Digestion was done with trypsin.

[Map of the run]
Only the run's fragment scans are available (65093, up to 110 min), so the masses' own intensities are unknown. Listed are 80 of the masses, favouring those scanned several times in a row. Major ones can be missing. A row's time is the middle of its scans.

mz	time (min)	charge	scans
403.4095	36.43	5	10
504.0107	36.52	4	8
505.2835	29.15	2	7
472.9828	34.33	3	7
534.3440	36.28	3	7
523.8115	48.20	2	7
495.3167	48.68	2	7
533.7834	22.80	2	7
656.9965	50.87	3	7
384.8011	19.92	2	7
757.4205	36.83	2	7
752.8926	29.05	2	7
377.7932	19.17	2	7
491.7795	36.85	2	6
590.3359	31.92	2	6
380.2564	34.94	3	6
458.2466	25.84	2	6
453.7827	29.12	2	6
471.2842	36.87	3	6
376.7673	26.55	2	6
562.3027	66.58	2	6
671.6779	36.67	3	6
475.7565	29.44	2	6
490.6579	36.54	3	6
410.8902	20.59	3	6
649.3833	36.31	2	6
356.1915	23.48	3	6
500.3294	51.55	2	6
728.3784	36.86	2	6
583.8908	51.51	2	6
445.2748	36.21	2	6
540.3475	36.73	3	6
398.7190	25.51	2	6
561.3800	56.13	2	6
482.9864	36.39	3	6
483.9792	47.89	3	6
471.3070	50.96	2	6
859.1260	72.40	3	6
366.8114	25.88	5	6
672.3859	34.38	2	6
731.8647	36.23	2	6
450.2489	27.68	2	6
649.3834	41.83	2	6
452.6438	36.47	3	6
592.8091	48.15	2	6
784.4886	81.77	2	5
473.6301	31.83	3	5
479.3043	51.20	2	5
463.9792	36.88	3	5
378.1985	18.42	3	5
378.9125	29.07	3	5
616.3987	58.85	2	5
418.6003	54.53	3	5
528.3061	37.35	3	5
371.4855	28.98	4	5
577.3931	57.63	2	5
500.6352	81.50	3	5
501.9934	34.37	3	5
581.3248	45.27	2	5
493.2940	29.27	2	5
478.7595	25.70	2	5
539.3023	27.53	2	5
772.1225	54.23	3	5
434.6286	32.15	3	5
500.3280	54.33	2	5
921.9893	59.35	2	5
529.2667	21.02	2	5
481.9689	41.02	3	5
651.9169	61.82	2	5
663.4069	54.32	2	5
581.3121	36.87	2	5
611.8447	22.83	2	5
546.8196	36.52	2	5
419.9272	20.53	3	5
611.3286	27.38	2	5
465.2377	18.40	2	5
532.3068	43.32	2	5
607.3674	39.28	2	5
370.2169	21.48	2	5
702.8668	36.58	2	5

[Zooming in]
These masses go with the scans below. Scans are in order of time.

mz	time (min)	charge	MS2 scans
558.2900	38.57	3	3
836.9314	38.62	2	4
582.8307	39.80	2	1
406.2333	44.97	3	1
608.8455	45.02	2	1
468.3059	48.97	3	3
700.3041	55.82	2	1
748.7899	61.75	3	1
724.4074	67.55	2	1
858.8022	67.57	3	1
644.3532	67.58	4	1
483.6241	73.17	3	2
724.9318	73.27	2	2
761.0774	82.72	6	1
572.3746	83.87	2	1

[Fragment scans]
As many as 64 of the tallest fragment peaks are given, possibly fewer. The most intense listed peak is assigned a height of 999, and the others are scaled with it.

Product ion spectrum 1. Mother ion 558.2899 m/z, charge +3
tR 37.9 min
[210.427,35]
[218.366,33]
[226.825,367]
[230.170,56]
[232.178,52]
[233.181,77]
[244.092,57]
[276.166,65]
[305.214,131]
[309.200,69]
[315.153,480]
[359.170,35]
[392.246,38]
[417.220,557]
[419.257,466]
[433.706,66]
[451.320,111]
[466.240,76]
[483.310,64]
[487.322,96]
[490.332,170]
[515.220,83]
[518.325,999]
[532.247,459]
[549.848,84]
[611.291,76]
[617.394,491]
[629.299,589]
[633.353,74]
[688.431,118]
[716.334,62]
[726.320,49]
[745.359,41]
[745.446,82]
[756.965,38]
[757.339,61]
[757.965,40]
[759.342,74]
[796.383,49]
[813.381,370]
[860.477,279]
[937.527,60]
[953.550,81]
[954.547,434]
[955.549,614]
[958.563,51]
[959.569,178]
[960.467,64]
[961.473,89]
Assigned peaks: int(AGD) = 244.09, tag ion = 305.21, y6++ = 315.15, y4 = 417.22, b1 = 419.26, a2 = 490.33, y5-NH3 = 515.22, b2 = 518.33, y5 = 532.25, y6-H2O = 611.29, b3 = 617.39, y6 = 629.30, b4 = 688.43, y7 = 716.33, b5 = 745.45, y8 = 813.38, b6 = 860.48
Sequence: (+304.21)-NVVAGDPSPDGQGR (prob. 99%)

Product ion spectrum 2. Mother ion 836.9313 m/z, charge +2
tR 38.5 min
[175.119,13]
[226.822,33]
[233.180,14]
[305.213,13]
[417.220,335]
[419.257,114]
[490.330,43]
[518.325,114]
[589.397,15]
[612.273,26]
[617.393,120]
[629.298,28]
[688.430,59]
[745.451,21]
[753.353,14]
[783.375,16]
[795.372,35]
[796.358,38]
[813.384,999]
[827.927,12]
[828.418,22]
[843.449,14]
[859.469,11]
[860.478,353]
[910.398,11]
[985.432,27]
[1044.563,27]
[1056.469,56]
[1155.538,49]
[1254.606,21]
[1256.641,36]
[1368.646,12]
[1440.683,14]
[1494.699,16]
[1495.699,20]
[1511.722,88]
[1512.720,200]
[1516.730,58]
Same neutral mass as scan 1, at another charge. The peaks in common include scan 1's b2, b3, b4, b5, b6, y4, y6 and y8.
Assigned peaks: y1 = 175.12, tag ion = 305.21, y4 = 417.22, b1 = 419.26, a2 = 490.33, b2 = 518.33, a3 = 589.40, y6-NH3 = 612.27, b3 = 617.39, y6 = 629.30, b4 = 688.43, b5 = 745.45, y8-H2O = 795.37, y8-NH3 = 796.36, y8 = 813.38, precursor-H2O++ = 827.93, precursor-NH3++ = 828.42, b6-NH3 = 843.45, b6 = 860.48, y9-H2O = 910.40, y10 = 985.43, b8 = 1044.56, y11 = 1056.47, y12 = 1155.54, y13 = 1254.61, b10 = 1256.64
Sequence: (+304.21)-NVVAGDPSPDGQGR (prob. 99%)

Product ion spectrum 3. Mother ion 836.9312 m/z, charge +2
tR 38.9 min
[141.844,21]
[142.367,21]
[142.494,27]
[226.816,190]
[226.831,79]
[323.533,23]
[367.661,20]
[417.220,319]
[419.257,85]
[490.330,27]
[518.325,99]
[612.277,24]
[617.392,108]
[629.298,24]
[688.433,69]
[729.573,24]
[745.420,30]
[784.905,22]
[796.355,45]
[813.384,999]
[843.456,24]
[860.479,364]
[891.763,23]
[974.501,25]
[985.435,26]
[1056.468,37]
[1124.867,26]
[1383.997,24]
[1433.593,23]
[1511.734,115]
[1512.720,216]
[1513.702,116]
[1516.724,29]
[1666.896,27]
Same neutral mass as scan 1, in a different charge state. Shared peaks include scan 1's b1, b2, b3, b4, b6, y4, y6 and y8.
Assigned peaks: y4 = 417.22, b1 = 419.26, a2 = 490.33, b2 = 518.33, y6-NH3 = 612.28, b3 = 617.39, y6 = 629.30, b4 = 688.43, y8-NH3 = 796.36, y8 = 813.38, b6-NH3 = 843.46, b6 = 860.48, y10 = 985.44, y11 = 1056.47
Sequence: (+304.21)-NVVAGDPSPDGQGR (prob. 99%)

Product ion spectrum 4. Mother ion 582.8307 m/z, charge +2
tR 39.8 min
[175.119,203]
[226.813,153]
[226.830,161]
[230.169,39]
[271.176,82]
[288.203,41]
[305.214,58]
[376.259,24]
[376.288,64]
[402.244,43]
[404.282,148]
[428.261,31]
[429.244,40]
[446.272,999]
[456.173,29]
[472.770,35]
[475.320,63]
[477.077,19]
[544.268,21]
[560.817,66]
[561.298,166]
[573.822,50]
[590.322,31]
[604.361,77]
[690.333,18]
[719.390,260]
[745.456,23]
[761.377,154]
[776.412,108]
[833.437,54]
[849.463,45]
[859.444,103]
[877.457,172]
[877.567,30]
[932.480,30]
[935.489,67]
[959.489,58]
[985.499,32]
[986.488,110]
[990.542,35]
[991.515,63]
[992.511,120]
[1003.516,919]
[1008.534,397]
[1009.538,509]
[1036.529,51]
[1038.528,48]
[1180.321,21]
Assigned peaks: y1 = 175.12, y2-NH3 = 271.18, y2 = 288.20, tag ion = 305.21, a1 = 376.29, b1 = 404.28, y4-H2O = 428.26, y4-NH3 = 429.24, y4 = 446.27, b2 = 475.32, y5-NH3 = 544.27, y5 = 561.30, precursor-H2O++ = 573.82, b3 = 604.36, b4 = 719.39, y7 = 761.38, b5 = 776.41, a6 = 849.46, b6-H2O = 859.44, b6 = 877.46, b7 = 990.54
Sequence: (+304.21)-VAEN(+0.98)GTIR (prob. 99%)

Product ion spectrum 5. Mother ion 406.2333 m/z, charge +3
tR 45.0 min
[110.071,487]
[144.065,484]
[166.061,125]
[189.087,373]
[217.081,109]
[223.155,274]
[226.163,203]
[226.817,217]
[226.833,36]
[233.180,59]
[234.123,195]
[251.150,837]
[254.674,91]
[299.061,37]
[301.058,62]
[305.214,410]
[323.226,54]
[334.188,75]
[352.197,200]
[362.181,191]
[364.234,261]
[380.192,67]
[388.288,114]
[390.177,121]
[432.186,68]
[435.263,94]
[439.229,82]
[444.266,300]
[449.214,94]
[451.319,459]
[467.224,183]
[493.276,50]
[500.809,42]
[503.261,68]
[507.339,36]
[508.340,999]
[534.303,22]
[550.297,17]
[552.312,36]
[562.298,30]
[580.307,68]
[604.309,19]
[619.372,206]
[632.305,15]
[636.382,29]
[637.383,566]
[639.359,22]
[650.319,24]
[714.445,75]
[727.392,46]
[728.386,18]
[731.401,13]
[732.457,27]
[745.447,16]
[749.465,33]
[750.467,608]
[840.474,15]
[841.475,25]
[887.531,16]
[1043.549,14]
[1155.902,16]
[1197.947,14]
Assigned peaks: immonium H = 110.07, a2 = 189.09, b2 = 217.08, int(LH-CO) = 223.16, y1++ = 226.16, int(LH) = 251.15, y2++ = 254.67, tag ion = 305.21, int(TLH-H2O) = 334.19, int(TLH) = 352.20, int(HLE-H2O) = 362.18, int(LHL) = 364.23, int(HLE) = 380.19, y5-H2O++ = 435.26, a4 = 439.23, y5++ = 444.27, b4-H2O = 449.21, y1 = 451.32, b4 = 467.22, int(LHLE) = 493.28, y6++ = 500.81, y2 = 508.34, a5 = 552.31, b5-H2O = 562.30, b5 = 580.31, y3-H2O = 619.37, y3 = 637.38, y4-H2O = 732.46, y4 = 750.47, y5 = 887.53
Sequence: DTLHLEGK(+304.21) (prob. 99%)

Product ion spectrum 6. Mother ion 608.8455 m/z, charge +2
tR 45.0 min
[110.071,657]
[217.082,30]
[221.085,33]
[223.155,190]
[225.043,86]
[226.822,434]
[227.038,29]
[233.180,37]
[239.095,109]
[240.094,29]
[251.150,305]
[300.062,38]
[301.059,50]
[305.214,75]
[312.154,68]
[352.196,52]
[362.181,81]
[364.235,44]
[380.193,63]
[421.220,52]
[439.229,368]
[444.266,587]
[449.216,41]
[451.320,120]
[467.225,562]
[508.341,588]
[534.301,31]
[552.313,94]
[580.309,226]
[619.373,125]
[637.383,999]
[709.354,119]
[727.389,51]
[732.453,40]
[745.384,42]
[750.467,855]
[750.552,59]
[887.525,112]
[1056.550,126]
The same neutral mass as scan 5, in a different charge state and at about the same time. The peaks in common include that scan's b4, b5, y1, y2, y3, y4, y5 and y5++.
Assigned peaks: immonium H = 110.07, b2 = 217.08, int(LH-CO) = 223.16, int(LH) = 251.15, tag ion = 305.21, b3-H2O = 312.15, int(TLH) = 352.20, int(HLE-H2O) = 362.18, int(LHL) = 364.24, int(HLE) = 380.19, a4 = 439.23, y5++ = 444.27, b4-H2O = 449.22, y1 = 451.32, b4 = 467.23, y2 = 508.34, a5 = 552.31, b5 = 580.31, y3-H2O = 619.37, y3 = 637.38, b6 = 709.35, y4-H2O = 732.45, y4 = 750.47, y5 = 887.53
Sequence: DTLHLEGK(+304.21) (prob. 99%)

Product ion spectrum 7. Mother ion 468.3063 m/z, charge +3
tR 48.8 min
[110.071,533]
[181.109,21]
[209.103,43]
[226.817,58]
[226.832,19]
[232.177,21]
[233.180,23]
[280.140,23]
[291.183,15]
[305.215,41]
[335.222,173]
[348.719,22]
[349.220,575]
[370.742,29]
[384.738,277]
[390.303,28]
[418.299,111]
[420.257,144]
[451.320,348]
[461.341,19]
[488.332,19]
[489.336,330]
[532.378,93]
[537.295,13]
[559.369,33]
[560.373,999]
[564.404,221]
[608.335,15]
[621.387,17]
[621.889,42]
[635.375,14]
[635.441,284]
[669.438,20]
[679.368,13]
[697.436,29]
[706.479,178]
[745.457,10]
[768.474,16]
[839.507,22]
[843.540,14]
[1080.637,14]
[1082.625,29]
Assigned peaks: immonium H = 110.07, int(AH-CO) = 181.11, int(AH) = 209.10, int(AAH) = 280.14, tag ion = 305.22, b4++ = 349.22, b5++ = 384.74, a1 = 390.30, b1 = 418.30, b6++ = 420.26, y1 = 451.32, a2 = 461.34, b2 = 489.34, a3 = 532.38, b3 = 560.37, y2 = 564.40, y3 = 635.44, a4 = 669.44, b4 = 697.44, y4 = 706.48, b5 = 768.47, b6 = 839.51, y5 = 843.54
Sequence: (+304.21)-LAAHAAIK(+304.21) (prob. 99%)

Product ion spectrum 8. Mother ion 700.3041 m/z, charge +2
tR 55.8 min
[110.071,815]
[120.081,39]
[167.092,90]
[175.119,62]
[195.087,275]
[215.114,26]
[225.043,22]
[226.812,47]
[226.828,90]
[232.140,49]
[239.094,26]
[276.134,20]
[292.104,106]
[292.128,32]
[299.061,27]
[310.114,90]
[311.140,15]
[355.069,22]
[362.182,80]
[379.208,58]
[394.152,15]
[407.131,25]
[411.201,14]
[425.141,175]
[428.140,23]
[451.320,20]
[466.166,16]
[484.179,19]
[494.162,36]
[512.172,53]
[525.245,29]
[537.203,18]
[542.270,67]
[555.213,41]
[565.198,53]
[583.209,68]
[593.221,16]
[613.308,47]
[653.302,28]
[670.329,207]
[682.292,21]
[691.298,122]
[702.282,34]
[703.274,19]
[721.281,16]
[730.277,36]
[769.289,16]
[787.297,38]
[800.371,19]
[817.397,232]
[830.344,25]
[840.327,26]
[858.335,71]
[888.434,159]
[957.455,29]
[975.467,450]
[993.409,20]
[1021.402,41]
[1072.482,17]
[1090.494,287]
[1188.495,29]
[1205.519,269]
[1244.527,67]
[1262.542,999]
Assigned peaks: immonium H = 110.07, immonium F = 120.08, a2 = 167.09, y1 = 175.12, b2 = 195.09, y2-NH3 = 215.11, y2 = 232.14, int(AFG) = 276.13, int(GAY) = 292.13, b3 = 310.11, int(YF) = 311.14, y3-NH3 = 362.18, y3 = 379.21, b8++ = 394.15, b4-H2O = 407.13, b4 = 425.14, a5 = 484.18, b5-H2O = 494.16, b5 = 512.17, y4-NH3 = 525.25, y4 = 542.27, a6 = 555.21, b6-H2O = 565.20, b6 = 583.21, y5 = 613.31, y6-NH3 = 653.30, y6 = 670.33, precursor-H2O++ = 691.30, a7 = 702.28, b7 = 730.28, b8-H2O = 769.29, b8 = 787.30, y7-NH3 = 800.37, y7 = 817.40, a9 = 830.34, b9-H2O = 840.33, b9 = 858.34, y8 = 888.43, y9-H2O = 957.46, y9 = 975.47, a10 = 993.41, b10 = 1021.40, y10-H2O = 1072.48, y10 = 1090.49, y11-NH3 = 1188.50, y11 = 1205.52, y12-H2O = 1244.53, y12 = 1262.54
Sequence: HGDDSAFGAYFGR (prob. 99%)

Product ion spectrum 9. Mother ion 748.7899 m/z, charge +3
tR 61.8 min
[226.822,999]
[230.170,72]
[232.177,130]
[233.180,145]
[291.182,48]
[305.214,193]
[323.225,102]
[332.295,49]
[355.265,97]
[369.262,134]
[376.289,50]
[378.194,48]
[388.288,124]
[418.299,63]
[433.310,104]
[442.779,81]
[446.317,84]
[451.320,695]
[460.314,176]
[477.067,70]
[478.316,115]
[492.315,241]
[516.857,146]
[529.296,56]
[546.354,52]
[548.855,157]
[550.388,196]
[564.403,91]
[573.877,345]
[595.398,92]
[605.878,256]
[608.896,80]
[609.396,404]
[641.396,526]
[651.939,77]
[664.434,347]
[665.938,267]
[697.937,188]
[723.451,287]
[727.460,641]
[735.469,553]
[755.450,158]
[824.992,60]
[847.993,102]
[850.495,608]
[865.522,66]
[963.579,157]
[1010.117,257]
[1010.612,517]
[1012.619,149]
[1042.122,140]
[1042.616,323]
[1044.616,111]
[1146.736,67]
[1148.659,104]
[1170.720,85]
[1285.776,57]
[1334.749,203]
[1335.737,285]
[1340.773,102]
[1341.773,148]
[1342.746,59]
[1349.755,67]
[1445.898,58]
Assigned peaks: tag ion = 305.21, b1++ = 369.26, y1-H2O = 433.31, b2++ = 442.78, y1 = 451.32, b3++ = 492.32, b4++ = 548.86, y2 = 550.39, b5++ = 605.88, b6++ = 641.40, y3 = 664.43, b7++ = 697.94, precursor-CH4SO+++ = 727.46, y4 = 735.47, b8++ = 755.45, b10++ = 847.99, y5 = 850.50, y6 = 963.58, y8 = 1148.66, b8-CH4SO = 1445.90
Sequence: (+304.21)-K(+304.21)M(+15.99)VINALN(+0.98)ANVK(+304.21) (prob. 99%)

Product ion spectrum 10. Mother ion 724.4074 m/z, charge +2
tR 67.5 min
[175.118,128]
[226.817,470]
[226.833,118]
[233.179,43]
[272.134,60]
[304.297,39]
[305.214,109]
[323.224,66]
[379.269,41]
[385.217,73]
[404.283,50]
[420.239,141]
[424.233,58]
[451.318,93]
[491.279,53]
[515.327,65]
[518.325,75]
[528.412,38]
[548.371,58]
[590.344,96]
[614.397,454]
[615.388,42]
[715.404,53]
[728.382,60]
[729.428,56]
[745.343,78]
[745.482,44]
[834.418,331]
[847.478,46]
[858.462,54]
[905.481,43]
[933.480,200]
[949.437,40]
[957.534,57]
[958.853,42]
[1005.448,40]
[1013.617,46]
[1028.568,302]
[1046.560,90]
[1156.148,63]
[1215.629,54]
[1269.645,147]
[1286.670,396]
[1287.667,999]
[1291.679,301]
Assigned peaks: y1 = 175.12, y2-NH3 = 272.13, tag ion = 305.21, y3-NH3 = 385.22, b1 = 420.24, b2 = 491.28, y4 = 515.33, b3 = 590.34, y5 = 614.40, precursor-H2O++ = 715.40, y6 = 729.43, b5 = 834.42, y7 = 858.46, a6 = 905.48, b6 = 933.48, y8 = 957.53, y9 = 1028.57, b7 = 1046.56
Sequence: (+304.21)-DAVEDVILNR (prob. 99%)

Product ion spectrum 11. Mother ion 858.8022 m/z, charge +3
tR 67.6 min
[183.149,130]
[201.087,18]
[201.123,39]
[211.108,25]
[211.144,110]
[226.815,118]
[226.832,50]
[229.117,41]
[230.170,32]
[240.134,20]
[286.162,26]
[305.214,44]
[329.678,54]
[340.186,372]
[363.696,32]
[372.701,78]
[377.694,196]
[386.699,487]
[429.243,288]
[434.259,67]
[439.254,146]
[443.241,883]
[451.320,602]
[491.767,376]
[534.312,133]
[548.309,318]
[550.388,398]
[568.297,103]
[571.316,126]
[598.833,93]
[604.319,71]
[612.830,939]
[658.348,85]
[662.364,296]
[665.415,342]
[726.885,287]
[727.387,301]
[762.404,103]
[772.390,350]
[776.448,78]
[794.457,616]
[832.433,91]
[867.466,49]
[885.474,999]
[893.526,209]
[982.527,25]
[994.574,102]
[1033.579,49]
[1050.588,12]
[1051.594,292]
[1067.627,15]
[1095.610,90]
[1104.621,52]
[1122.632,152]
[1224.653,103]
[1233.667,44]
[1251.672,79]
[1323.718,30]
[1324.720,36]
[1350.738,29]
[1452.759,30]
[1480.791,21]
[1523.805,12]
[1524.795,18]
Assigned peaks: int(LP-CO) = 183.15, int(EA) = 201.09, int(TV) = 201.12, int(EV-H2O) = 211.11, int(LP) = 211.14, int(EV) = 229.12, b2++ = 286.16, tag ion = 305.21, b3++ = 329.68, int(PIE) = 340.19, b4-H2O++ = 377.69, b4++ = 386.70, b1 = 434.26, int(PIEV) = 439.25, b5++ = 443.24, y1 = 451.32, b6++ = 491.77, b7++ = 548.31, y2 = 550.39, int(PIEVE) = 568.30, b2 = 571.32, b8-NH3++ = 604.32, b8++ = 612.83, b3 = 658.35, b9++ = 662.36, y3 = 665.42, b10++ = 726.89, b10++ 13C = 727.39, b11++ = 762.40, b4 = 772.39, y4-H2O = 776.45, y4 = 794.46, b13-H2O++ = 832.43, b5-H2O = 867.47, b5 = 885.47, y5 = 893.53, b6 = 982.53, y6 = 994.57, y7-H2O = 1033.58, y7 = 1051.59, b7 = 1095.61, y8-H2O = 1104.62, y8 = 1122.63, b8 = 1224.65, y9-H2O = 1233.67, y9 = 1251.67, b9 = 1323.72, b9 13C = 1324.72, y10 = 1350.74, b10 = 1452.76, b11 = 1523.81
Sequence: (+304.21)-EHSNLPIEVEAGTVEDVK(+304.21) (prob. 99%)

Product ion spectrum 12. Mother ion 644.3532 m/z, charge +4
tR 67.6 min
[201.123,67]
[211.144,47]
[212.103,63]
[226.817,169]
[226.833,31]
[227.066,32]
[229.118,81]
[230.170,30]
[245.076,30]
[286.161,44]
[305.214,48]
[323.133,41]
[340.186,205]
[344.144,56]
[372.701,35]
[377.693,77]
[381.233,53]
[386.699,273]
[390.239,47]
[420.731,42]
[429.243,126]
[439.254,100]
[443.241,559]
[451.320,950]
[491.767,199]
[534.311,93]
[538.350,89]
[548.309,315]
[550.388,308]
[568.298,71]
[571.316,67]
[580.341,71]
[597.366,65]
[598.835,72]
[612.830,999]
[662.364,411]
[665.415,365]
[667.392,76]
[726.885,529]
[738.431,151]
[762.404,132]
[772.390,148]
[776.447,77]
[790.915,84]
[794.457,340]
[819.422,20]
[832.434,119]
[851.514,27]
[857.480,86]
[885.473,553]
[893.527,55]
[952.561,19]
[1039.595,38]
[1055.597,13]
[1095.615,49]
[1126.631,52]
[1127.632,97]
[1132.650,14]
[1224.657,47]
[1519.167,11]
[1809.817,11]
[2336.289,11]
The same neutral mass as scan 11, at another charge and at about the same time. Recurring here: that scan's b9++, b10++, b11++, y1, y2, y3, y4 and y5.
Assigned peaks: int(TV) = 201.12, int(LP) = 211.14, int(ED-H2O) = 227.07, int(EV) = 229.12, int(ED) = 245.08, b2++ = 286.16, tag ion = 305.21, int(PIE) = 340.19, int(VED) = 344.14, b4-H2O++ = 377.69, b4++ = 386.70, int(PIEV) = 439.25, b5++ = 443.24, y1 = 451.32, b6++ = 491.77, b7++ = 548.31, y2 = 550.39, int(PIEVE) = 568.30, b2 = 571.32, b8++ = 612.83, b9++ = 662.36, y3 = 665.42, b10++ = 726.89, b11++ = 762.40, b4 = 772.39, y4-H2O = 776.45, b12++ = 790.92, y4 = 794.46, b13-H2O++ = 832.43, a5 = 857.48, b5 = 885.47, y5 = 893.53, b7 = 1095.62, b8 = 1224.66
Sequence: (+304.21)-EHSNLPIEVEAGTVEDVK(+304.21) (prob. 99%)

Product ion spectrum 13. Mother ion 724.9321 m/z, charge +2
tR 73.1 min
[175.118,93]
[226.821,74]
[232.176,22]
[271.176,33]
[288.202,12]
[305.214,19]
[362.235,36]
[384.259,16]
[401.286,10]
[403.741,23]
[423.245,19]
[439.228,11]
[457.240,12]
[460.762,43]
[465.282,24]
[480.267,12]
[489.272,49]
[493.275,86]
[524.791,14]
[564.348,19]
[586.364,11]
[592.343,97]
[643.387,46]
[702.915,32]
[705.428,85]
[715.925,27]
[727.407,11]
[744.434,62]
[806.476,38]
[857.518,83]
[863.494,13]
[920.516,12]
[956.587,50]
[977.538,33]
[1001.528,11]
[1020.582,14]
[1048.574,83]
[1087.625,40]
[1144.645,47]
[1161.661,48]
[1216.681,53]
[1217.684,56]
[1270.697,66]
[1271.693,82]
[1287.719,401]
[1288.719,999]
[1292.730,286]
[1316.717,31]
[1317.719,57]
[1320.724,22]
Assigned peaks: y1 = 175.12, y2-NH3 = 271.18, y2 = 288.20, tag ion = 305.21, b1 = 362.24, y3-NH3 = 384.26, y3 = 401.29, a2 = 465.28, b2 = 493.28, a3 = 564.35, y6 = 586.36, b3 = 592.34, y7 = 643.39, b4 = 705.43, precursor-H2O++ = 715.93, y8-NH3 = 727.41, y8 = 744.43, b5 = 806.48, y9 = 857.52, b6 = 863.49, b7 = 920.52, y10 = 956.59, b8 = 977.54, a9 = 1020.58, b9 = 1048.57, y11 = 1087.63, b10 = 1161.66
Sequence: (+304.21)-GMVLTGGGALLR (prob. 99%)

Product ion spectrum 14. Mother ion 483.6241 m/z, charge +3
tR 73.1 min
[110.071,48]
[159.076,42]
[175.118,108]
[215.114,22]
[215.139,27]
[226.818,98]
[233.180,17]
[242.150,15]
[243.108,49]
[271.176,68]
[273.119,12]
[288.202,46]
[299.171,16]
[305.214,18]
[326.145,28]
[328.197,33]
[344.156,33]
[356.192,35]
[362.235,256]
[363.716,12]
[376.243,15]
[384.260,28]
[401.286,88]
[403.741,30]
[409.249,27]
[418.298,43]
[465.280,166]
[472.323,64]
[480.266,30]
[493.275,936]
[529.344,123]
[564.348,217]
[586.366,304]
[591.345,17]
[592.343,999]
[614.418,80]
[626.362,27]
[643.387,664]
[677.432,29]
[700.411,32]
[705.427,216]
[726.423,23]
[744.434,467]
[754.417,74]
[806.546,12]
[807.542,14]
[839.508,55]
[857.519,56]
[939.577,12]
The same neutral mass as scan 13, in a different charge state and at about the same time. Shared peaks include scan 13's b4, y1, y2, y3, y6, y7, y8 and y9.
Assigned peaks: int(TG) = 159.08, y1 = 175.12, int(LT) = 215.14, int(GAL) = 242.15, int(GGGA) = 243.11, y2-NH3 = 271.18, int(TGGG) = 273.12, y2 = 288.20, int(GGAL) = 299.17, tag ion = 305.21, b1 = 362.24, y8-H2O++ = 363.72, y3-NH3 = 384.26, y3 = 401.29, a2 = 465.28, y4 = 472.32, b2 = 493.28, y5 = 529.34, a3 = 564.35, y6 = 586.37, b3 = 592.34, y7-NH3 = 626.36, y7 = 643.39, a4 = 677.43, b4 = 705.43, y8-H2O = 726.42, y8 = 744.43, y9-H2O = 839.51, y9 = 857.52
Sequence: (+304.21)-GMVLTGGGALLR (prob. 99%)

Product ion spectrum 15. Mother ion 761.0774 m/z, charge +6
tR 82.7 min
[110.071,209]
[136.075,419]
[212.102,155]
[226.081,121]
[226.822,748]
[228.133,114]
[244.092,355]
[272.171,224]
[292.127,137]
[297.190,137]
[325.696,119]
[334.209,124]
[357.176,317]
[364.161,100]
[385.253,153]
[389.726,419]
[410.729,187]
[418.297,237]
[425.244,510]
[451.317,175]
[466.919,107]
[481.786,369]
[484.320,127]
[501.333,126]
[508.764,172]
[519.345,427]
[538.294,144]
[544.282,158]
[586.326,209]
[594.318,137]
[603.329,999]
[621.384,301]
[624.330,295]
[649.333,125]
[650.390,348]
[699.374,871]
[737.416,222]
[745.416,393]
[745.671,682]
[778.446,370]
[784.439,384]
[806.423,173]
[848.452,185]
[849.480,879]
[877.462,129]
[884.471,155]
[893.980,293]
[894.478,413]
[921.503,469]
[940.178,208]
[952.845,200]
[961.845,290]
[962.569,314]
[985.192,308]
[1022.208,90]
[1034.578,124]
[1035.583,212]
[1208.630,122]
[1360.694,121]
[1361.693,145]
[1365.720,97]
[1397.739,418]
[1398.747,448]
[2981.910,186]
Assigned peaks: immonium H = 110.07, immonium Y = 136.08, int(PGG) = 212.10, int(GGI) = 228.13, y2 = 272.17, int(LNE) = 357.18, int(PEH) = 364.16, y3 = 385.25, b1 = 418.30, y4 = 484.32, b2-H2O = 501.33, b2 = 519.35, int(PGGINV) = 538.29, y9++ = 586.33, y5 = 621.38, b3 = 650.39, y11++ = 699.37, b4 = 778.45, y6 = 784.44, y15++ = 848.45, b5 = 849.48, y7 = 921.50, b6 = 962.57, y8 = 1034.58, y11 = 1397.74, y11 13C = 1398.75
Sequence: (+304.21)-LTMQALNELYQPGGINVGLNHGAVAGAGIPEHLHYHVIPR (prob. 90%)

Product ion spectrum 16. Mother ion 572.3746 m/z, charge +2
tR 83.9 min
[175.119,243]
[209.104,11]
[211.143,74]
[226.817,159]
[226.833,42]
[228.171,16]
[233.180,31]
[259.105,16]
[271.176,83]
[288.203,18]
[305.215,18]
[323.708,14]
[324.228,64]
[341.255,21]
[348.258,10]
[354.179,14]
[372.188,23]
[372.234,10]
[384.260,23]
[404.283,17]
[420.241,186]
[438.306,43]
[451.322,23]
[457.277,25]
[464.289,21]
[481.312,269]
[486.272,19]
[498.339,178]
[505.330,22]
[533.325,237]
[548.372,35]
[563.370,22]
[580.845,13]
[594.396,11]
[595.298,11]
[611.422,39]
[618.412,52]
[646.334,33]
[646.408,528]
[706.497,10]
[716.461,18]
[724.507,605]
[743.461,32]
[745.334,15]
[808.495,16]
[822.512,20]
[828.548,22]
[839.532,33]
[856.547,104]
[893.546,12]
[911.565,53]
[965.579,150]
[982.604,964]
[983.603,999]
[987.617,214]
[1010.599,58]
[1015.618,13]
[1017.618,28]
Assigned peaks: y1 = 175.12, int(LP) = 211.14, y2-NH3 = 271.18, y2 = 288.20, tag ion = 305.22, int(LLP) = 324.23, y3-NH3 = 384.26, b1 = 420.24, y4-NH3 = 481.31, y4 = 498.34, a2 = 505.33, b2 = 533.33, precursor-H2O++ = 563.37, y5-NH3 = 594.40, y5 = 611.42, a3 = 618.41, b3 = 646.41, y6 = 724.51, b4 = 743.46, a5 = 828.55, b5 = 856.55
Sequence: (+304.21)-DLLPILR (prob. 60%); alternatively (+304.21)-DLLIPLR (prob. 10%); alternatively (+304.21)-DLIIPIR (prob. 10%)

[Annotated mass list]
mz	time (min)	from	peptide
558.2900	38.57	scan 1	(+304.21)-NVVAGDPSPDGQGR
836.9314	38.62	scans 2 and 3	(+304.21)-NVVAGDPSPDGQGR
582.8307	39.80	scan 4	(+304.21)-VAEN(+0.98)GTIR
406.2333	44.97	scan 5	DTLHLEGK(+304.21)
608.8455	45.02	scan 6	DTLHLEGK(+304.21)
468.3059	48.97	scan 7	(+304.21)-LAAHAAIK(+304.21)
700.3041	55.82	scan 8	HGDDSAFGAYFGR
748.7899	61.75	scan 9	(+304.21)-K(+304.21)M(+15.99)VINALN(+0.98)ANVK(+304.21)
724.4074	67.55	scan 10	(+304.21)-DAVEDVILNR
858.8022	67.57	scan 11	(+304.21)-EHSNLPIEVEAGTVEDVK(+304.21)
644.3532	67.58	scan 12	(+304.21)-EHSNLPIEVEAGTVEDVK(+304.21)
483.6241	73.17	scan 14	(+304.21)-GMVLTGGGALLR
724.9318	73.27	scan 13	(+304.21)-GMVLTGGGALLR
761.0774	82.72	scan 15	(+304.21)-LTMQALNELYQPGGINVGLNHGAVAGAGIPEHLHYHVIPR
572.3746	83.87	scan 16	(+304.21)-DLLPILR (uncertain)